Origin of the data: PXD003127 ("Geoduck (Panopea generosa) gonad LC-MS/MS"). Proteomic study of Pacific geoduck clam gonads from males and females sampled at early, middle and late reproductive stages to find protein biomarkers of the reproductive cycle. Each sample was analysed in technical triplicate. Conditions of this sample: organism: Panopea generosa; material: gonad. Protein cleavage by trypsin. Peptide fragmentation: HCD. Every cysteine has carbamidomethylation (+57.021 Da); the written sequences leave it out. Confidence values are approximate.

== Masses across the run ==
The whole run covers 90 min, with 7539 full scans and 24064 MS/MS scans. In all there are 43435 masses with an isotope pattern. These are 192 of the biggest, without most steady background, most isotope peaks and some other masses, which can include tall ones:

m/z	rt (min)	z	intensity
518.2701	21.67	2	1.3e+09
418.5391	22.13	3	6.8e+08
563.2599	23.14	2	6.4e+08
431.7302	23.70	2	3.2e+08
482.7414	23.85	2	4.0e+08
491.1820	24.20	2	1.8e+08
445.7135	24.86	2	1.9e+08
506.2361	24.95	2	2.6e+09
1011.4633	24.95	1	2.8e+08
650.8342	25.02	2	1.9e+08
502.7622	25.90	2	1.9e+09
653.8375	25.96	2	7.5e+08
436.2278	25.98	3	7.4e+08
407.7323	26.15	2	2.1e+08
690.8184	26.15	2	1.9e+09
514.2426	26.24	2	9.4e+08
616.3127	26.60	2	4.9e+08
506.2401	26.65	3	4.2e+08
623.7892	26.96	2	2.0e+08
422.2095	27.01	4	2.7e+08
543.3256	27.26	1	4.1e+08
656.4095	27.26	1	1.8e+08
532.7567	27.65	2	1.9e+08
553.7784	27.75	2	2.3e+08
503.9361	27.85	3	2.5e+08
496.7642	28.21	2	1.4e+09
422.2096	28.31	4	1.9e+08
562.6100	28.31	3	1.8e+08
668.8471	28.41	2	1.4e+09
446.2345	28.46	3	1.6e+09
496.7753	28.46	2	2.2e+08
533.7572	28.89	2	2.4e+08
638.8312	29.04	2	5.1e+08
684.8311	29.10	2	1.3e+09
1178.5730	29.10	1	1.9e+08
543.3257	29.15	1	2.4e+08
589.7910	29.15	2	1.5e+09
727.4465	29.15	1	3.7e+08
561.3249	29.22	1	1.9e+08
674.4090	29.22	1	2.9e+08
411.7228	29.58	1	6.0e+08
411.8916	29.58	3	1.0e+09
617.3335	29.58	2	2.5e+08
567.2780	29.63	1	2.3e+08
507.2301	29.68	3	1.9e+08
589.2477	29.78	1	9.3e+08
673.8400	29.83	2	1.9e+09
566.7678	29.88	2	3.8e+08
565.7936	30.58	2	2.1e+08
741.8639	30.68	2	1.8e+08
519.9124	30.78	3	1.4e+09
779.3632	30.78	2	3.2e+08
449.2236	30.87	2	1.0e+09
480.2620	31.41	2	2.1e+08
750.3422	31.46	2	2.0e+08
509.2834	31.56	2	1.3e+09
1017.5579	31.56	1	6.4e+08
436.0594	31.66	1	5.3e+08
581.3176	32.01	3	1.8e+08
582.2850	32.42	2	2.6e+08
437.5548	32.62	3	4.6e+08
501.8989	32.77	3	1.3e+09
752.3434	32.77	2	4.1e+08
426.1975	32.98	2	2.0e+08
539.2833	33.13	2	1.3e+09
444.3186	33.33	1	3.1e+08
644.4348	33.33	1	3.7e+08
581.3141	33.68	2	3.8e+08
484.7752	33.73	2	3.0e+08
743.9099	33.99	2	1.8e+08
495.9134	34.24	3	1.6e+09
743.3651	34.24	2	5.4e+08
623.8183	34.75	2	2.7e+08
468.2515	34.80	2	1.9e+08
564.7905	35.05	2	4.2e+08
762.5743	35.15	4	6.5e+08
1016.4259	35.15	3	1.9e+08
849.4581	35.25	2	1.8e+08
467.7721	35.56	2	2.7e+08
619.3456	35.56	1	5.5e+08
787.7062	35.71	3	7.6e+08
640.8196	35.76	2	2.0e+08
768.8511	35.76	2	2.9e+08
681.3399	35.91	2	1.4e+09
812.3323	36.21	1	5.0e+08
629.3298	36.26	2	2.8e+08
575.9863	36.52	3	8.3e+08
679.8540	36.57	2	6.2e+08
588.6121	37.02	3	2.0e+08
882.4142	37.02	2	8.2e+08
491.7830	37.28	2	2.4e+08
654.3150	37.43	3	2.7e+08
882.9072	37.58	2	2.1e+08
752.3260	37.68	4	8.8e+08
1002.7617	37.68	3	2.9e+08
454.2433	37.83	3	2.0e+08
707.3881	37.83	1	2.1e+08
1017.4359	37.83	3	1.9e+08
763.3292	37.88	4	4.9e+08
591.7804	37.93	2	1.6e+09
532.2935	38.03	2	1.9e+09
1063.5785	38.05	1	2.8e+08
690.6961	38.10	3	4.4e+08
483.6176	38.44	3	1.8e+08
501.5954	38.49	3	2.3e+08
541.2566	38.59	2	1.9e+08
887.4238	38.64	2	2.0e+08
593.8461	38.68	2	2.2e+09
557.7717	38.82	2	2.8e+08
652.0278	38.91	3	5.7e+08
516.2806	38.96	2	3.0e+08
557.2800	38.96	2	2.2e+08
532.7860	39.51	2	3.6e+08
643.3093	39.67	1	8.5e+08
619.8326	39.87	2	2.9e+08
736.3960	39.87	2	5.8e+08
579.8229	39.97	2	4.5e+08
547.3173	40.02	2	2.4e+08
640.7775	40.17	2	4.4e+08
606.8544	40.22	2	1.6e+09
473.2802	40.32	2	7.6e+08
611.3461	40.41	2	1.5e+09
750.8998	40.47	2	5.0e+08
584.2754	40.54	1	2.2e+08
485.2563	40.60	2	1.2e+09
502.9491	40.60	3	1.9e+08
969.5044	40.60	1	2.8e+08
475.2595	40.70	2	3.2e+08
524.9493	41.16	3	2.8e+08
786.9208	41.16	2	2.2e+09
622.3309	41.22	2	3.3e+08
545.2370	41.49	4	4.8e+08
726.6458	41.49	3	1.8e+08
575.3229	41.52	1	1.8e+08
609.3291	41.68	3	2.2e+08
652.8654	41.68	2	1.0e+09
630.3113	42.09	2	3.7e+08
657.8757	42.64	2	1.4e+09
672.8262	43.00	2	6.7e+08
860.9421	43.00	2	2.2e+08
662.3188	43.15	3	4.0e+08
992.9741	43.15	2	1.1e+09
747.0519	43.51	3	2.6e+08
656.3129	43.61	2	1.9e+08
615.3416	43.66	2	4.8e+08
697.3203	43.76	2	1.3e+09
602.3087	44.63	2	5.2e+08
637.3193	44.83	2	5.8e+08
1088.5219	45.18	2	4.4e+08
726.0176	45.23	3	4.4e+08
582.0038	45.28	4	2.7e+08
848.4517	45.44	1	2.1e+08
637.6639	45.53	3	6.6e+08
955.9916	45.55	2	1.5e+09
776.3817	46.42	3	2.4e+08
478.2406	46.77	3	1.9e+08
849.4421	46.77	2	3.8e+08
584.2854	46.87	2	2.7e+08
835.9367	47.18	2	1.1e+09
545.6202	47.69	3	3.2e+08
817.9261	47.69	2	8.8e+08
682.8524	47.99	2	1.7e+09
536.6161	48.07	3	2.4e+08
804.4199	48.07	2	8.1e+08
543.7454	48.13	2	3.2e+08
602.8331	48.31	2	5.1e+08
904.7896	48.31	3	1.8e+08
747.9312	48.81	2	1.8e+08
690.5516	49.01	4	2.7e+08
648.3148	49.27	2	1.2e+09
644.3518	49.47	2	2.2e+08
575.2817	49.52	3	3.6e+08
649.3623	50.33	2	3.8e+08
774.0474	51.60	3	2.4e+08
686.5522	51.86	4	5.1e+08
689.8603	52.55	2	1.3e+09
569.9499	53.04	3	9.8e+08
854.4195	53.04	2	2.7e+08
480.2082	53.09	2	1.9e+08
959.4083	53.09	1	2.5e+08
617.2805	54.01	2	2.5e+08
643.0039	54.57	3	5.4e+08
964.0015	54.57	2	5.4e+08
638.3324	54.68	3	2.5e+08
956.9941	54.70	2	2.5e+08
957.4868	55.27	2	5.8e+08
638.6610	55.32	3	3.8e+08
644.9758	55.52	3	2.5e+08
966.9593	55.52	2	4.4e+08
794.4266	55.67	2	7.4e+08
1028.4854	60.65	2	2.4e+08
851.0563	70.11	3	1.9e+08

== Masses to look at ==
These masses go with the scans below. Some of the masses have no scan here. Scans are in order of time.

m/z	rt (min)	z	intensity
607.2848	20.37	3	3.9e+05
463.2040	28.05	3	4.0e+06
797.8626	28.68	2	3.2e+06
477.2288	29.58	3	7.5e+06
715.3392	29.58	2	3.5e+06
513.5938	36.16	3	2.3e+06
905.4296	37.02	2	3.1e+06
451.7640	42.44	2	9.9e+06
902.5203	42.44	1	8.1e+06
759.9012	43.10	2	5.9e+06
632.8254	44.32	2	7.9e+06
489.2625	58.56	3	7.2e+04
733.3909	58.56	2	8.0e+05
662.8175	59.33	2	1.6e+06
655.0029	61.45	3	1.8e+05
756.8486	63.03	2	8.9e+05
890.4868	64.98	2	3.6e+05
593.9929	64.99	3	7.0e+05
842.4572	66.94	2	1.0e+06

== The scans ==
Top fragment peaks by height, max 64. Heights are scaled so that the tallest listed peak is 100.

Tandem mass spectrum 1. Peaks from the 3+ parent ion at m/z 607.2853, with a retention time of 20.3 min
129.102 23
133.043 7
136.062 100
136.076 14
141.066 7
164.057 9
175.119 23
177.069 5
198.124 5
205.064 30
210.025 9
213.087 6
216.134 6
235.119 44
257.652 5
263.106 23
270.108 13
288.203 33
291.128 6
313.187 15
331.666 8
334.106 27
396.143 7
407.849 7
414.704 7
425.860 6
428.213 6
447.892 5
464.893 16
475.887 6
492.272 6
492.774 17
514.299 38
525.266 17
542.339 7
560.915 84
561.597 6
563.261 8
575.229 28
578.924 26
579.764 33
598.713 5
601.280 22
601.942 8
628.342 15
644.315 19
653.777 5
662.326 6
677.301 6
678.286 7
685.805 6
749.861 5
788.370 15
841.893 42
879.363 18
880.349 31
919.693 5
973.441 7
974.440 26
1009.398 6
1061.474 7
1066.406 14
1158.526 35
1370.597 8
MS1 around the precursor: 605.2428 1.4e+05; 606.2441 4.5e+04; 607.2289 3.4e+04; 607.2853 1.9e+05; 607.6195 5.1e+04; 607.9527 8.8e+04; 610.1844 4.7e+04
Sequence: HPSKPDPSGECNPELR
How sure: 0.99
Alternative assignments: none found
Peak assignments: 175.12 (y1 +R), 288.20 (y2 +L), 514.30 (y4 +PE), 257.65 (y4++), 628.34 (y5 +N), 788.37 (y6 +C), 974.44 (y8 +GE), 1061.47 (y9 +S), 1158.53 (y10 +P), 579.76 (y10++), 1370.60 (y12 +PD), 685.81 (y12++), 841.89 (y15++ +PSK), 561.60 (y15+++), 235.12 (b2 +HP), 662.33 (b6), 331.67 (b6++), 653.78 (b12++), 644.32 (b6-H2O), 414.70 (b8-H2O++), 601.28 (precursor-H2O+++), 313.19 (int. PSK), 428.21 (int. SKPD), 525.27 (int. PSKPD), 133.04 (Imm-C(cam))

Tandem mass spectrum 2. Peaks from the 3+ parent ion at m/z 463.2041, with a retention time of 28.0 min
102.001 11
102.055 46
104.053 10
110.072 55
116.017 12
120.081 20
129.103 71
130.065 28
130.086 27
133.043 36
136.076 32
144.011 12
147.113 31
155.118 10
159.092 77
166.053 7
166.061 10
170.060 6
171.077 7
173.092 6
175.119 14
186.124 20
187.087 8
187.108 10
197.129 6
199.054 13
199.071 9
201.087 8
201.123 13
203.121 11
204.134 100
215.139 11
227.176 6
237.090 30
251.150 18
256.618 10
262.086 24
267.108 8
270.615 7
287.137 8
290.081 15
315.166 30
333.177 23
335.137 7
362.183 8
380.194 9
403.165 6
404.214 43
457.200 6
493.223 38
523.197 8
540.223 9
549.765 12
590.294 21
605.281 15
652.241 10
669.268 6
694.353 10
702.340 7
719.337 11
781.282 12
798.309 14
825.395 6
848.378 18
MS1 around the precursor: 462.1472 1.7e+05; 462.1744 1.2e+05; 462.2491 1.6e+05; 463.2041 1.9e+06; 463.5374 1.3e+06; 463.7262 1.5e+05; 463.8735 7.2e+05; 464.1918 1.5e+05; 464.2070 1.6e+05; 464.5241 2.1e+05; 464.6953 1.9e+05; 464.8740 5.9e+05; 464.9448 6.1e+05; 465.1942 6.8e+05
Sequence: CEIHEEWAEGK
How sure: 0.99
Alternative assignments: none found
Peak assignments: 147.11 (y1 +K), 204.13 (y2 +G), 333.18 (y3 +E), 404.21 (y4 +A), 590.29 (y5 +W), 719.34 (y6 +E), 848.38 (y7 +E), 493.22 (y8++ +H), 549.77 (y9++ +I), 290.08 (b2 +CE), 403.17 (b3 +I), 540.22 (b4 +H), 270.62 (b4++), 669.27 (b5 +E), 335.14 (b5++), 798.31 (b6 +E), 129.10 (y1-H2O), 130.09 (y1-NH3), 186.12 (y2-H2O), 187.11 (y2-NH3), 315.17 (y3-H2O), 287.14 (y5-NH3++), 605.28 (y10-H2O++), 133.04 (a1), 262.09 (a2), 457.20 (precursor-H2O+++), 173.09 (int. AE-CO), 201.09 (int. AE), 251.15 (int. IH), 267.11 (int. HE), 362.18 (int. EIH-H2O), 380.19 (int. EIH), 102.06 (Imm-E), 110.07 (Imm-H), 159.09 (Imm-W)

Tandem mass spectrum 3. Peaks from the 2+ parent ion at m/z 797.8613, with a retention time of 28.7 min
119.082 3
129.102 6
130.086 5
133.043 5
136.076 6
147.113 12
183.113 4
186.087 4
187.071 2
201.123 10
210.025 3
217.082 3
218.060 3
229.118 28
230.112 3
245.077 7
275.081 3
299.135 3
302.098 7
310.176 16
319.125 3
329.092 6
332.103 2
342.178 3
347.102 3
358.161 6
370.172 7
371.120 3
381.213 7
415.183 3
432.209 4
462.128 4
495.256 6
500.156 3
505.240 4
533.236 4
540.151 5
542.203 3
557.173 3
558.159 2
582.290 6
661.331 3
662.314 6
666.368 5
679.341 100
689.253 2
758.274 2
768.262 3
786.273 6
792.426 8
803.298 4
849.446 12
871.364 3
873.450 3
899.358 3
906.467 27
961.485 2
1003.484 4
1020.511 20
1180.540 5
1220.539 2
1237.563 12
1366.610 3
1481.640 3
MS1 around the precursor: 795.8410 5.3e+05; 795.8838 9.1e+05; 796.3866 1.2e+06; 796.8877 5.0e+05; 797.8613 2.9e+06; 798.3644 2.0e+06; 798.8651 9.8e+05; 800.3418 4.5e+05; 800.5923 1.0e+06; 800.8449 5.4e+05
Sequence: VDQGCEGGLPSNAYK
How sure: 0.99
Alternative assignments: none found
Peak assignments: 147.11 (y1 +K), 310.18 (y2 +Y), 381.21 (y3 +A), 495.26 (y4 +N), 582.29 (y5 +S), 679.34 (y6 +P), 792.43 (y7 +L), 849.45 (y8 +G), 906.47 (y9 +G), 689.25 (b6), 803.30 (b8 +GG), 129.10 (y1-H2O), 130.09 (y1-NH3), 661.33 (y6-H2O), 662.31 (y6-NH3), 542.20 (b5-H2O), 786.27 (b8-NH3), 899.36 (b9-NH3), 186.09 (int. QG), 187.07 (int. EG), 218.06 (int. GC), 299.14 (int. PSN), 329.09 (int. GCE-H2O), 347.10 (int. GCE), 370.17 (int. PSNA), 533.24 (int. PSNAY), 133.04 (Imm-C(cam)), 136.08 (Imm-Y)

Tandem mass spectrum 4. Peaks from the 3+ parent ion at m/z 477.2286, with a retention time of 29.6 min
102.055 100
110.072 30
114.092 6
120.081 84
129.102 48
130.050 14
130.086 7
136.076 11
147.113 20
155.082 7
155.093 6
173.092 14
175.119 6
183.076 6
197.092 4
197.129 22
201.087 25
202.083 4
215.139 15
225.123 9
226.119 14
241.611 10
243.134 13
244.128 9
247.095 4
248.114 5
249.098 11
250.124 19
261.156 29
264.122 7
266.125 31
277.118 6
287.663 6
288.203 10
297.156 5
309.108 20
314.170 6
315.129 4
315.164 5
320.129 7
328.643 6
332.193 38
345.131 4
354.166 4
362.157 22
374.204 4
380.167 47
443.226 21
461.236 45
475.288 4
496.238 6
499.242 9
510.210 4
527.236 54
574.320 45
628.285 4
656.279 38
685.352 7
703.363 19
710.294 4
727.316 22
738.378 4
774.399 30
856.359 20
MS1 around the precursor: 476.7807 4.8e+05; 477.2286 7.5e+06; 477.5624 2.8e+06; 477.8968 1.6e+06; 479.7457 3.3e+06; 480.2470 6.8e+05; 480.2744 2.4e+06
Sequence: HQNFEAELEANK
How sure: 0.99
Alternative assignments: none found
Peak assignments: 147.11 (y1 +K), 261.16 (y2 +N), 332.19 (y3 +A), 461.24 (y4 +E), 574.32 (y5 +L), 287.66 (y5++), 703.36 (y6 +E), 774.40 (y7 +A), 266.13 (b2 +HQ), 380.17 (b3 +N), 527.24 (b4 +F), 264.12 (b4++), 656.28 (b5 +E), 328.64 (b5++), 727.32 (b6 +A), 856.36 (b7 +E), 129.10 (y1-H2O), 130.09 (y1-NH3), 244.13 (y2-NH3), 315.16 (y3-NH3), 443.23 (y4-H2O), 685.35 (y6-H2O), 248.11 (b2-H2O), 249.10 (b2-NH3), 362.16 (b3-H2O), 510.21 (b4-NH3), 320.13 (b5-NH3++), 710.29 (b6-NH3), 499.24 (a4), 628.29 (a5), 173.09 (int. EA-CO), 183.08 (int. EA-H2O), 201.09 (int. EA), 215.14 (int. EL-CO), 225.12 (int. EL-H2O), 243.13 (int. EL), 277.12 (int. FE), 314.17 (int. AEL), 315.13 (int. EAN), 102.06 (Imm-E), 110.07 (Imm-H), 120.08 (Imm-F)

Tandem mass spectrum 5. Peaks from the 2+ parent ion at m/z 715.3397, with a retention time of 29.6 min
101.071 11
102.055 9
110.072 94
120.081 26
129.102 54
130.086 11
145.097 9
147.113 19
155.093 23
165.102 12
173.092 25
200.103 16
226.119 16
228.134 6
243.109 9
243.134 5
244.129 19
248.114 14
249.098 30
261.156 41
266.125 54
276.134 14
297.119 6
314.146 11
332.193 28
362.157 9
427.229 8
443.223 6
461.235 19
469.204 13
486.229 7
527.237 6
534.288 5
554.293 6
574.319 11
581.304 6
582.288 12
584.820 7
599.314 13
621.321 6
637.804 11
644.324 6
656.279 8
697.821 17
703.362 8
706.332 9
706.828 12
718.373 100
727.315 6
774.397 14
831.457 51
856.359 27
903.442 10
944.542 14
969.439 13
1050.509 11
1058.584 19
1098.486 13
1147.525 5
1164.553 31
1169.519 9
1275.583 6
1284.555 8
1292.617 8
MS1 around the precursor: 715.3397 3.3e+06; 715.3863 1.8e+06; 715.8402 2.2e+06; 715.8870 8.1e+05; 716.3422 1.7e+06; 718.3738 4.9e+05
Same neutral mass as scan 4, in a different charge state and at about the same time. Shared peaks include that scan's b7, y1, y2, y3, y4, y5, y6 and y7.
Sequence: HQNFEAELEANK
How sure: 0.99
Alternative assignments: none found
Peak assignments: 147.11 (y1 +K), 261.16 (y2 +N), 332.19 (y3 +A), 461.24 (y4 +E), 574.32 (y5 +L), 703.36 (y6 +E), 774.40 (y7 +A), 903.44 (y8 +E), 1050.51 (y9 +F), 1164.55 (y10 +N), 1292.62 (y11 +Q), 266.13 (b2 +HQ), 527.24 (b4 +NF), 656.28 (b5 +E), 727.32 (b6 +A), 856.36 (b7 +E), 969.44 (b8 +L), 1098.49 (b9 +E), 1169.52 (b10 +A), 129.10 (y1-H2O), 130.09 (y1-NH3), 244.13 (y2-NH3), 443.22 (y4-H2O), 1147.53 (y10-NH3), 1275.58 (y11-NH3), 637.80 (y11-H2O++), 248.11 (b2-H2O), 249.10 (b2-NH3), 362.16 (b3-H2O), 706.33 (precursor-H2O++), 706.83 (precursor-NH3++), 243.11 (int. QN), 243.13 (int. EL), 101.07 (Imm-Q), 102.06 (Imm-E), 110.07 (Imm-H), 120.08 (Imm-F)

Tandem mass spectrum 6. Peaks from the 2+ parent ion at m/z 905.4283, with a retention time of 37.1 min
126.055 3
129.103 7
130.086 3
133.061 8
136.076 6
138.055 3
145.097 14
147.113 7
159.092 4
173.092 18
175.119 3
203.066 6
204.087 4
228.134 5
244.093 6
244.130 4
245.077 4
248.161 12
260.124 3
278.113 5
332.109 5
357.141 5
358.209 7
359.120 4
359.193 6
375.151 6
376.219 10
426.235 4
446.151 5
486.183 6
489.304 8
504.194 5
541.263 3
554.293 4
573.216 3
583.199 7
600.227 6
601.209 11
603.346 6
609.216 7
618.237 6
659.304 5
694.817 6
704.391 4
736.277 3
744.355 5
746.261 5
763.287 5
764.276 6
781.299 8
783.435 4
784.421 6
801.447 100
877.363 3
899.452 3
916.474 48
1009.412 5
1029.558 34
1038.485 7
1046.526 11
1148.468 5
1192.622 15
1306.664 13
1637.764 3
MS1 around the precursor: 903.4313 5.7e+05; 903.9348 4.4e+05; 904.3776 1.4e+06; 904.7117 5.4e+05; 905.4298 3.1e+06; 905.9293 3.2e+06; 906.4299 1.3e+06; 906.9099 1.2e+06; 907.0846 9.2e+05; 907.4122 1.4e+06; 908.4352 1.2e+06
Sequence: TASDENYLDPTNLQTK
How sure: 0.99
Alternative assignments: none found
Peak assignments: 147.11 (y1 +K), 248.16 (y2 +T), 376.22 (y3 +Q), 489.30 (y4 +L), 603.35 (y5 +N), 704.39 (y6 +T), 801.45 (y7 +P), 916.47 (y8 +D), 1029.56 (y9 +L), 1192.62 (y10 +Y), 1306.66 (y11 +N), 1637.76 (y14 +SDE), 173.09 (b2 +TA), 260.12 (b3 +S), 375.15 (b4 +D), 504.19 (b5 +E), 618.24 (b6 +N), 781.30 (b7 +Y), 1009.41 (b9 +LD), 129.10 (y1-H2O), 130.09 (y1-NH3), 358.21 (y3-H2O), 359.19 (y3-NH3), 783.44 (y7-H2O), 784.42 (y7-NH3), 899.45 (y8-NH3), 357.14 (b4-H2O), 486.18 (b5-H2O), 600.23 (b6-H2O), 601.21 (b6-NH3), 763.29 (b7-H2O), 764.28 (b7-NH3), 877.36 (b8-NH3), 145.10 (a2), 203.07 (int. SD), 228.13 (int. NL), 244.09 (int. EN), 245.08 (int. DE), 278.11 (int. NY), 332.11 (int. SDE), 359.12 (int. DEN), 426.24 (int. PTNL), 446.15 (int. SDEN), 554.29 (int. PTNLQ), 136.08 (Imm-Y)

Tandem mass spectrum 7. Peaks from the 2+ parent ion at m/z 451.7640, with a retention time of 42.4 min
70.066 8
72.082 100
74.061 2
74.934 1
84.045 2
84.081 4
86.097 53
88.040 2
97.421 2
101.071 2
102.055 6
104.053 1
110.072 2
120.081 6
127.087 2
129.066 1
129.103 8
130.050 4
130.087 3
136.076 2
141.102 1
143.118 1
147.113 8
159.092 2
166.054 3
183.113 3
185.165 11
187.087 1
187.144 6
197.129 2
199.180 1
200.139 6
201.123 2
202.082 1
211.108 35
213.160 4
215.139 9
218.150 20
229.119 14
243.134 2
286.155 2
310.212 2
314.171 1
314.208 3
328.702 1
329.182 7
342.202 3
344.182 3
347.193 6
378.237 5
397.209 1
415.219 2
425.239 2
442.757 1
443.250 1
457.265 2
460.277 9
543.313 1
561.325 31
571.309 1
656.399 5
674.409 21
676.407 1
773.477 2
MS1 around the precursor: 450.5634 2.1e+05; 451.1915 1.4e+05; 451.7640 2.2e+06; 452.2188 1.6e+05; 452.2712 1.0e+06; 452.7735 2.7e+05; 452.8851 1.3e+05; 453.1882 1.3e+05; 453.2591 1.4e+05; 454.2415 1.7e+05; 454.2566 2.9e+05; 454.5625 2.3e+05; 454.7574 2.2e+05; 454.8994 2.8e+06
Sequence: (ac)-SVLTLEAK
How sure: 0.99
Alternative assignments: none found
Peak assignments: 147.11 (y1 +K), 218.15 (y2 +A), 347.19 (y3 +E), 460.28 (y4 +L), 561.33 (y5 +T), 674.41 (y6 +L), 773.48 (y7 +V), 130.05 (b1 +(ac)-S), 229.12 (b2 +V), 342.20 (b3 +L), 443.25 (b4 +T), 129.10 (y1-H2O), 130.09 (y1-NH3), 200.14 (y2-H2O), 329.18 (y3-H2O), 543.31 (y5-H2O), 656.40 (y6-H2O), 328.70 (y6-H2O++), 378.24 (y7-H2O++), 211.11 (b2-H2O), 425.24 (b4-H2O), 102.06 (a1), 201.12 (a2), 314.21 (a3), 442.76 (precursor-H2O++), 185.17 (int. VL-CO), 187.14 (int. LT-CO), 197.13 (int. LT-H2O), 213.16 (int. VL), 215.14 (int. LT), 243.13 (int. LE), 314.17 (int. LEA), 344.18 (int. TLE), 415.22 (int. TLEA), 457.27 (int. LTLE), 72.08 (Imm-V), 74.06 (Imm-T), 84.05 (Imm-E-H2O), 84.08 (Imm-K-NH3), 86.10 (Imm-L/I)

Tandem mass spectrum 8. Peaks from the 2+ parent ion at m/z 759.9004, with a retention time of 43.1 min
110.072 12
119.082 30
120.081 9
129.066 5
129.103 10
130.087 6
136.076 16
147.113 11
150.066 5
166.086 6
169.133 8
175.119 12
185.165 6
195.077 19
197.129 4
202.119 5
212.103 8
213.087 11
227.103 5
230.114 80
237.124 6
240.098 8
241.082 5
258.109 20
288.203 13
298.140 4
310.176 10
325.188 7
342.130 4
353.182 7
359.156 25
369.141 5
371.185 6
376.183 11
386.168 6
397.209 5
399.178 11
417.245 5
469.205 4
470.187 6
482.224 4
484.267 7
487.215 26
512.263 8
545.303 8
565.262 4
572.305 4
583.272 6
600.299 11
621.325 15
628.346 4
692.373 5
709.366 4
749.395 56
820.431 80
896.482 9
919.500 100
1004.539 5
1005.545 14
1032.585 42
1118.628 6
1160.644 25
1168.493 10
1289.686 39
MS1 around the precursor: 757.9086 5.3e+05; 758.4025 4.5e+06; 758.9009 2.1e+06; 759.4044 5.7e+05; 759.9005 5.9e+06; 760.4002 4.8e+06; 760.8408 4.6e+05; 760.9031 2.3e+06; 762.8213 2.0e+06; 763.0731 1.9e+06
Sequence: TQEQIVAGFQELR
How sure: 0.99
Alternative assignments: none found
Peak assignments: 175.12 (y1 +R), 288.20 (y2 +L), 417.25 (y3 +E), 545.30 (y4 +Q), 692.37 (y5 +F), 749.40 (y6 +G), 820.43 (y7 +A), 919.50 (y8 +V), 1032.59 (y9 +I), 1160.64 (y10 +Q), 1289.69 (y11 +E), 230.11 (b2 +TQ), 359.16 (b3 +E), 487.22 (b4 +Q), 600.30 (b5 +I), 212.10 (b2-H2O), 213.09 (b2-NH3), 342.13 (b3-NH3), 469.21 (b4-H2O), 470.19 (b4-NH3), 583.27 (b5-NH3), 202.12 (a2), 572.31 (a5), 129.07 (int. AG), 240.10 (int. QE-H2O), 258.11 (int. QE), 386.17 (int. QEQ), 120.08 (Imm-F)

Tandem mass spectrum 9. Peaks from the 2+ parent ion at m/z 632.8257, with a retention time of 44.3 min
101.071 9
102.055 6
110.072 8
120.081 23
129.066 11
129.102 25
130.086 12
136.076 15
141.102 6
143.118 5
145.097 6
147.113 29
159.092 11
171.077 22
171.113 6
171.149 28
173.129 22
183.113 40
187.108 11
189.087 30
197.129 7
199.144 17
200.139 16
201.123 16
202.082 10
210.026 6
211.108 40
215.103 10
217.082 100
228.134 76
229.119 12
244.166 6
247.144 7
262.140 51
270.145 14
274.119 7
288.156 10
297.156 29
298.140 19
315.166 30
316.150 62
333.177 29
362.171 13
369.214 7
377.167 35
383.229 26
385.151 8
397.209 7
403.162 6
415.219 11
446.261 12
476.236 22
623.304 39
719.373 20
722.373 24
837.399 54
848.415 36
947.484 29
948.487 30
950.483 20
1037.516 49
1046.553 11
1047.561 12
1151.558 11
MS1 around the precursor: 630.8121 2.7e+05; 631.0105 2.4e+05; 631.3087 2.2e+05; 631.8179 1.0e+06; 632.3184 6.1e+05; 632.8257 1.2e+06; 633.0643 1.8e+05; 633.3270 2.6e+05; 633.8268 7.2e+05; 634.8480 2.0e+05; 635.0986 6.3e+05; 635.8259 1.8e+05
Sequence: TDVVESWIADK picked at isotope +2
How sure: 0.90
Alternative assignments: none found
Peak assignments: 147.11 (y1 +K), 262.14 (y2 +D), 333.18 (y3 +A), 446.26 (y4 +I), 719.37 (y6 +SW), 848.42 (y7 +E), 947.48 (y8 +V), 1046.55 (y9 +V), 217.08 (b2 +TD), 316.15 (b3 +V), 415.22 (b4 +V), 129.10 (y1-H2O), 130.09 (y1-NH3), 315.17 (y3-H2O), 298.14 (b3-H2O), 397.21 (b4-H2O), 189.09 (a2), 288.16 (a3), 623.30 (precursor-NH3++), 385.15 (int. ESW-H2O), 403.16 (int. ESW), 102.06 (Imm-E), 159.09 (Imm-W), 948.49 (y8 13C), 1047.56 (y9 13C)

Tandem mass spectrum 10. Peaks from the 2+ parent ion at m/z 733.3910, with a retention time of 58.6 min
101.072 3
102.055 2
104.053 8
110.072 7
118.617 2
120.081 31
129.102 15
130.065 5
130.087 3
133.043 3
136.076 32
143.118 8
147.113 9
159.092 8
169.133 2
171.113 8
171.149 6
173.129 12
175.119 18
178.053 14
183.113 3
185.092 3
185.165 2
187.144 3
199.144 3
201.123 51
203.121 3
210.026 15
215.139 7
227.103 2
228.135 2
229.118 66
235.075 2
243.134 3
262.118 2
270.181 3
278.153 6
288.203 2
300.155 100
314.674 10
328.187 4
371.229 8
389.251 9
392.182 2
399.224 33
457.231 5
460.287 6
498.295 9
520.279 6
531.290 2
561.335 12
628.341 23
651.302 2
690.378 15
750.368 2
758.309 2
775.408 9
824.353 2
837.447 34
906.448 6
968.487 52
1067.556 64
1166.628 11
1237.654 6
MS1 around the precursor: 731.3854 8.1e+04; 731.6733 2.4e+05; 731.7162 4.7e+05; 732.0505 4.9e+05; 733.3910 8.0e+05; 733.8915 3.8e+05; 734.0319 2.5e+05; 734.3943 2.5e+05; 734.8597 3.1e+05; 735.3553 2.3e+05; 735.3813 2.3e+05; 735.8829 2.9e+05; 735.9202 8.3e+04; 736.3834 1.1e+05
Sequence: DLAVVMFETATLR
How sure: 0.99
Alternative assignments: none found
Peak assignments: 175.12 (y1 +R), 288.20 (y2 +L), 389.25 (y3 +T), 460.29 (y4 +A), 561.34 (y5 +T), 690.38 (y6 +E), 837.45 (y7 +F), 968.49 (y8 +M), 1067.56 (y9 +V), 1166.63 (y10 +V), 1237.65 (y11 +A), 229.12 (b2 +DL), 300.16 (b3 +A), 399.22 (b4 +V), 498.30 (b5 +V), 201.12 (a2), 371.23 (a4), 143.12 (int. AV-CO), 171.11 (int. AV), 171.15 (int. VV-CO), 187.14 (int. TL-CO), 199.14 (int. VV), 215.14 (int. TL), 270.18 (int. AVV), 102.06 (Imm-E), 104.05 (Imm-M), 120.08 (Imm-F)

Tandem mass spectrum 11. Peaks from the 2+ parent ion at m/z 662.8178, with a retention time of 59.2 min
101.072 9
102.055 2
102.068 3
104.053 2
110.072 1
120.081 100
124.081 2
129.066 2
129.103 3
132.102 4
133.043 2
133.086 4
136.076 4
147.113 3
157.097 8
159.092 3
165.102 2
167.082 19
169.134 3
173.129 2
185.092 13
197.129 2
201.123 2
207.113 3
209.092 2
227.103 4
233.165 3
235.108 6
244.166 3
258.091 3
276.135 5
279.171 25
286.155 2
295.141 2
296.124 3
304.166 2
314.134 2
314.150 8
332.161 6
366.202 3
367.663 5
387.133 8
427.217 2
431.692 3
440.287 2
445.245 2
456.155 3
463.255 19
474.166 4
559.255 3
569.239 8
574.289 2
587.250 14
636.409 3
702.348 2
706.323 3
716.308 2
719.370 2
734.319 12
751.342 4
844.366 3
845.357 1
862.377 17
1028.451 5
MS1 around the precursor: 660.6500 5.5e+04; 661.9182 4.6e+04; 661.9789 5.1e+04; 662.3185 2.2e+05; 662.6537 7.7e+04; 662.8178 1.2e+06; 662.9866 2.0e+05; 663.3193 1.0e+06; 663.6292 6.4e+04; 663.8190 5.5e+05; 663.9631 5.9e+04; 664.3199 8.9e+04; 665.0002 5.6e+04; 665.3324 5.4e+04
Sequence: CPESLFQPSFL
How sure: 0.99
Alternative assignments: none found
Peak assignments: 132.10 (y1 +L), 279.17 (y2 +F), 366.20 (y3 +S), 463.26 (y4 +P), 258.09 (b2 +CP), 387.13 (b3 +E), 474.17 (b4 +S), 587.25 (b5 +L), 734.32 (b6 +F), 862.38 (b7 +Q), 445.25 (y4-H2O), 574.29 (y5-NH3), 456.16 (b4-H2O), 569.24 (b5-H2O), 716.31 (b6-H2O), 844.37 (b7-H2O), 845.36 (b7-NH3), 1028.45 (b9-H2O), 133.04 (a1), 559.26 (a5), 706.32 (a6), 157.10 (int. PS-CO), 167.08 (int. PS-H2O), 173.13 (int. SL-CO), 185.09 (int. PS), 201.12 (int. SL), 207.11 (int. SF-CO), 209.09 (int. PE-H2O), 227.10 (int. PE), 235.11 (int. SF), 276.14 (int. FQ), 296.12 (int. PES-H2O), 314.13 (int. PES), 314.15 (int. PSF-H2O), 332.16 (int. PSF), 427.22 (int. PESL), 702.35 (int. PESLFQ), 101.07 (Imm-Q), 102.06 (Imm-E), 120.08 (Imm-F)

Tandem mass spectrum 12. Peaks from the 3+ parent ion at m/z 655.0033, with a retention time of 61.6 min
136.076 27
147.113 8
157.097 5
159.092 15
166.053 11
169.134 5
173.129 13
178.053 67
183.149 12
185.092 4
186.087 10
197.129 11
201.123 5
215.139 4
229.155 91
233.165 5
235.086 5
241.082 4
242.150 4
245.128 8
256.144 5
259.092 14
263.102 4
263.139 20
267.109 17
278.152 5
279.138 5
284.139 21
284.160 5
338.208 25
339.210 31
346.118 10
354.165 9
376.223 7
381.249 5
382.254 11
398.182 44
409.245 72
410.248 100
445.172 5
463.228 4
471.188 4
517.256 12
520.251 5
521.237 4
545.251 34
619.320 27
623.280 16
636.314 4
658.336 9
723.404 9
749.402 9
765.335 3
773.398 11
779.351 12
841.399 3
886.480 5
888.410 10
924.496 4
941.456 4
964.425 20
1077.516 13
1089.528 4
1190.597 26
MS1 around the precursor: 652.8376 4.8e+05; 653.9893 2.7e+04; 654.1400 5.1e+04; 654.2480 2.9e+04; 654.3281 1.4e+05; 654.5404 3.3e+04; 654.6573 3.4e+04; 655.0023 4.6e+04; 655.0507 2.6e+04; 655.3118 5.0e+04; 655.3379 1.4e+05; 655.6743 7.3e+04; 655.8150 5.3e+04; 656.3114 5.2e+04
Sequence: HEPVGVCGQIIPWNFPL
How sure: 0.80
Alternative assignments: HEPVGVCGQIIPWNFPI (prob. 0.20)
I/L variants: identical fragment masses.
Peak assignments (first sequence): 229.16 (y2 +PL), 376.22 (y3 +F), 773.40 (y6 +PWN), 886.48 (y7 +I), 267.11 (b2 +HE), 463.23 (b4 +PV), 520.25 (b5 +G), 619.32 (b6 +V), 779.35 (b7 +C), 964.43 (b9 +GQ), 1077.52 (b10 +I), 1190.60 (b11 +I), 346.12 (int. CGQ), 398.18 (int. PWN), 545.25 (int. PWNF), 159.09 (Imm-W)

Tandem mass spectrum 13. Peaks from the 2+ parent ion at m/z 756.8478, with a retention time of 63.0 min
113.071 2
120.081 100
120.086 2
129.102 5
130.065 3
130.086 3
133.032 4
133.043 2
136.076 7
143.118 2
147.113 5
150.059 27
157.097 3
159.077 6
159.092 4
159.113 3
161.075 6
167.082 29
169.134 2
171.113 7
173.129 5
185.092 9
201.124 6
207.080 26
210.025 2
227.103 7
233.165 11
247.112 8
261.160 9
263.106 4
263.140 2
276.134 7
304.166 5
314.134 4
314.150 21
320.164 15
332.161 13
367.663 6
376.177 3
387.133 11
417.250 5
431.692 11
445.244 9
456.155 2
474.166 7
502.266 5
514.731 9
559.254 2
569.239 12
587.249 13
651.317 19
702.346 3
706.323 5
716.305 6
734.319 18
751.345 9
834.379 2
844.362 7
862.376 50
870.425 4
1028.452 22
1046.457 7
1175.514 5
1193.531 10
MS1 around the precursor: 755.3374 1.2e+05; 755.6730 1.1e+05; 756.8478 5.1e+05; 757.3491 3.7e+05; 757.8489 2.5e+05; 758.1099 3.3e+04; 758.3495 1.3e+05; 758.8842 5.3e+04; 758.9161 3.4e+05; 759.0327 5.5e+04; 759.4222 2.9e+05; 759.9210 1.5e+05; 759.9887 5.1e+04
Against scan 11, the neutral mass is about 188.06 Da heavier. The peaks in common include that scan's b3, b4, b5, b6 and b7. Shifted by that mass: scan 11's y1 to 320.16 (y3 here), y4 to 651.32 (y6 here).
Sequence: CPESLFQPSFLGM
How sure: 0.99
Alternative assignments: none found
Peak assignments: 150.06 (y1 +M), 207.08 (y2 +G), 320.16 (y3 +L), 651.32 (y6 +PSF), 387.13 (b3 +CPE), 474.17 (b4 +S), 587.25 (b5 +L), 734.32 (b6 +F), 862.38 (b7 +Q), 1046.46 (b9 +PS), 1193.53 (b10 +F), 456.16 (b4-H2O), 569.24 (b5-H2O), 716.31 (b6-H2O), 844.36 (b7-H2O), 1028.45 (b9-H2O), 1175.51 (b10-H2O), 133.04 (a1), 559.25 (a5), 706.32 (a6), 834.38 (a7), 143.12 (int. LG-CO), 157.10 (int. PS-CO), 167.08 (int. PS-H2O), 171.11 (int. LG), 173.13 (int. SL-CO), 185.09 (int. PS), 201.12 (int. SL), 227.10 (int. PE), 233.17 (int. LF-CO), 261.16 (int. LF), 276.13 (int. FQ), 314.13 (int. PES), 314.15 (int. PSF-H2O), 332.16 (int. PSF), 445.24 (int. PSFL), 502.27 (int. PSFLG), 702.35 (int. PESLFQ), 120.08 (Imm-F)

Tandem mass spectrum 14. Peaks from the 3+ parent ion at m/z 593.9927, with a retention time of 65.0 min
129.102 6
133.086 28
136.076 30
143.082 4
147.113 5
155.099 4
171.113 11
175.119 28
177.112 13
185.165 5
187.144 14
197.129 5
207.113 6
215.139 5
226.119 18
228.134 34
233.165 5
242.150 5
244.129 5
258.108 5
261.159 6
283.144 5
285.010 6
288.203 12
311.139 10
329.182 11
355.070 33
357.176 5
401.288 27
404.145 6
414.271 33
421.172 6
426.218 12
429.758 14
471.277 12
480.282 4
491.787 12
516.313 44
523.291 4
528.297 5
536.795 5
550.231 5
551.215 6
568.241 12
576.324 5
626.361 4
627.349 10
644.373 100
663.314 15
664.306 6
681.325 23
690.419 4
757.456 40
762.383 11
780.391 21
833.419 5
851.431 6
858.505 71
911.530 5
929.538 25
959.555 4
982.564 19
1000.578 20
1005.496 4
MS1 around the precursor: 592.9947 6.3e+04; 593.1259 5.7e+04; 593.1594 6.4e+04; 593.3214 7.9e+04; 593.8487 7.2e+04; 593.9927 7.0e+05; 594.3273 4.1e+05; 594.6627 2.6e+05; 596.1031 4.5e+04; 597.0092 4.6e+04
Sequence: QEYFLVAATLQDIIR
How sure: 0.99
Alternative assignments: none found
Peak assignments: 175.12 (y1 +R), 288.20 (y2 +I), 401.29 (y3 +I), 516.31 (y4 +D), 644.37 (y5 +Q), 757.46 (y6 +L), 858.51 (y7 +T), 429.76 (y7++), 929.54 (y8 +A), 1000.58 (y9 +A), 258.11 (b2 +QE), 421.17 (b3 +Y), 568.24 (b4 +F), 681.33 (b5 +L), 780.39 (b6 +V), 851.43 (b7 +A), 626.36 (y5-H2O), 627.35 (y5-NH3), 911.53 (y8-H2O), 982.56 (y9-H2O), 491.79 (y9-H2O++), 404.15 (b3-NH3), 550.23 (b4-H2O), 551.22 (b4-NH3), 663.31 (b5-H2O), 762.38 (b6-H2O), 833.42 (b7-H2O), 1005.50 (b9-H2O), 143.08 (int. AA), 171.11 (int. VA), 187.14 (int. TL-CO), 197.13 (int. TL-H2O), 215.14 (int. TL), 226.12 (int. AAT-H2O), 233.17 (int. FL-CO), 242.15 (int. LQ), 244.13 (int. AAT), 261.16 (int. FL), 283.14 (int. YF-CO), 311.14 (int. YF), 357.18 (int. LQD), 523.29 (int. YFLV), 136.08 (Imm-Y)

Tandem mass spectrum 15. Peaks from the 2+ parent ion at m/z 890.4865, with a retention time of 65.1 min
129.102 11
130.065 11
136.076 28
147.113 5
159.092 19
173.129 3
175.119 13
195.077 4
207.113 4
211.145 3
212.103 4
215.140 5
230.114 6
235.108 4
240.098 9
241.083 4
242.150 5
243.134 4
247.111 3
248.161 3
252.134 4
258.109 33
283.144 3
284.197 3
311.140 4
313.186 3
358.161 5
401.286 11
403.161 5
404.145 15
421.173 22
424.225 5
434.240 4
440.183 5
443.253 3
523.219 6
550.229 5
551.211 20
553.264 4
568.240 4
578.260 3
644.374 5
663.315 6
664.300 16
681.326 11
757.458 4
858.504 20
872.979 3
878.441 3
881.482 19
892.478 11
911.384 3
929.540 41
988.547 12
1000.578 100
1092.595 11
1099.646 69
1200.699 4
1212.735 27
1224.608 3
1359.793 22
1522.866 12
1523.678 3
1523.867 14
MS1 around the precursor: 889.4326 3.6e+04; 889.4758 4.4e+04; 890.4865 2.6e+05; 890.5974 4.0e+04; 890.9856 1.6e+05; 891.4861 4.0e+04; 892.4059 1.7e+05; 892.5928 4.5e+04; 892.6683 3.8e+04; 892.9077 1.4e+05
The same neutral mass as scan 14, at another charge and at about the same time. Recurring here: scan 14's b5, y1, y3, y5, y6, y7, y8 and y9.
Sequence: QEYFLVAATLQDIIR
How sure: 0.99
Alternative assignments: none found
Peak assignments: 175.12 (y1 +R), 401.29 (y3 +II), 644.37 (y5 +QD), 757.46 (y6 +L), 858.50 (y7 +T), 929.54 (y8 +A), 1000.58 (y9 +A), 1099.65 (y10 +V), 1212.74 (y11 +L), 1359.79 (y12 +F), 1522.87 (y13 +Y), 258.11 (b2 +QE), 421.17 (b3 +Y), 568.24 (b4 +F), 681.33 (b5 +L), 240.10 (b2-H2O), 241.08 (b2-NH3), 403.16 (b3-H2O), 404.15 (b3-NH3), 550.23 (b4-H2O), 551.21 (b4-NH3), 663.32 (b5-H2O), 664.30 (b5-NH3), 230.11 (a2), 881.48 (precursor-H2O++), 215.14 (int. TL), 242.15 (int. LQ), 283.14 (int. YF-CO), 284.20 (int. LVA), 311.14 (int. YF), 424.23 (int. YFL), 440.18 (int. EYF), 553.26 (int. EYFL), 136.08 (Imm-Y), 1523.87 (y13 13C)

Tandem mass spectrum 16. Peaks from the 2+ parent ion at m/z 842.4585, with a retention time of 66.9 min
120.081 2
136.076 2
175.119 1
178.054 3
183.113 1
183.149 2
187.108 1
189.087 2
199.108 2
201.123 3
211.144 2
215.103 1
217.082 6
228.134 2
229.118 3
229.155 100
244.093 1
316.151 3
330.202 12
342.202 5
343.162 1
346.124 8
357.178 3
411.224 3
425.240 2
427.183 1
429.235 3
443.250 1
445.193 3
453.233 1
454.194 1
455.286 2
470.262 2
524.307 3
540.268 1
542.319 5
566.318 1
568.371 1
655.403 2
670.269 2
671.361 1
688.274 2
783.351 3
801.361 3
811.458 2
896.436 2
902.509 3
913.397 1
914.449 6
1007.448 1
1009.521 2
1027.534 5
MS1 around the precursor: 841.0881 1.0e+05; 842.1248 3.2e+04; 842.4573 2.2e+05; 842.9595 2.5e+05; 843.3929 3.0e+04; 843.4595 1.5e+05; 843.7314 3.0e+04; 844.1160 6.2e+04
Sequence: SEEVQDLLLLDVTPL
How sure: 0.99
Alternative assignments: none found
Peak assignments: 229.16 (y2 +PL), 330.20 (y3 +T), 217.08 (b2 +SE), 346.12 (b3 +E), 445.19 (b4 +V), 688.27 (b6 +QD), 801.36 (b7 +L), 914.45 (b8 +L), 1027.53 (b9 +L), 211.14 (y2-H2O), 427.18 (b4-H2O), 670.27 (b6-H2O), 783.35 (b7-H2O), 896.44 (b8-H2O), 1009.52 (b9-H2O), 189.09 (a2), 183.11 (int. VT-H2O), 187.11 (int. DV-CO), 199.11 (int. TP), 201.12 (int. VT), 215.10 (int. DV), 228.13 (int. VQ), 229.12 (int. EV), 244.09 (int. QD), 316.15 (int. DVT), 342.20 (int. DLL), 343.16 (int. VQD), 357.18 (int. EVQ), 429.24 (int. LDVT), 455.29 (int. DLLL), 470.26 (int. QDLL)

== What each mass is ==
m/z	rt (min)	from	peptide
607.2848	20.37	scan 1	HPSKPDPSGECNPELR
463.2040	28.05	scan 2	CEIHEEWAEGK
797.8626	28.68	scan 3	VDQGCEGGLPSNAYK
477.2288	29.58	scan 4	HQNFEAELEANK
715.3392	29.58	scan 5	HQNFEAELEANK
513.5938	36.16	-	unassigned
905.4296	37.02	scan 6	TASDENYLDPTNLQTK
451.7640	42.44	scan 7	(ac)-SVLTLEAK
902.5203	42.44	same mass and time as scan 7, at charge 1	(ac)-SVLTLEAK
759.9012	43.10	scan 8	TQEQIVAGFQELR
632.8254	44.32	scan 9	TDVVESWIADK picked at isotope +2
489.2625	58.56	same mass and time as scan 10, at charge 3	DLAVVMFETATLR
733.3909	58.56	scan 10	DLAVVMFETATLR
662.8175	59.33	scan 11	CPESLFQPSFL
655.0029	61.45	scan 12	HEPVGVCGQIIPWNFPL (I or L uncertain)
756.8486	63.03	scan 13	CPESLFQPSFLGM
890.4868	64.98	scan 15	QEYFLVAATLQDIIR
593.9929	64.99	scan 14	QEYFLVAATLQDIIR
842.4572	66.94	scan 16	SEEVQDLLLLDVTPL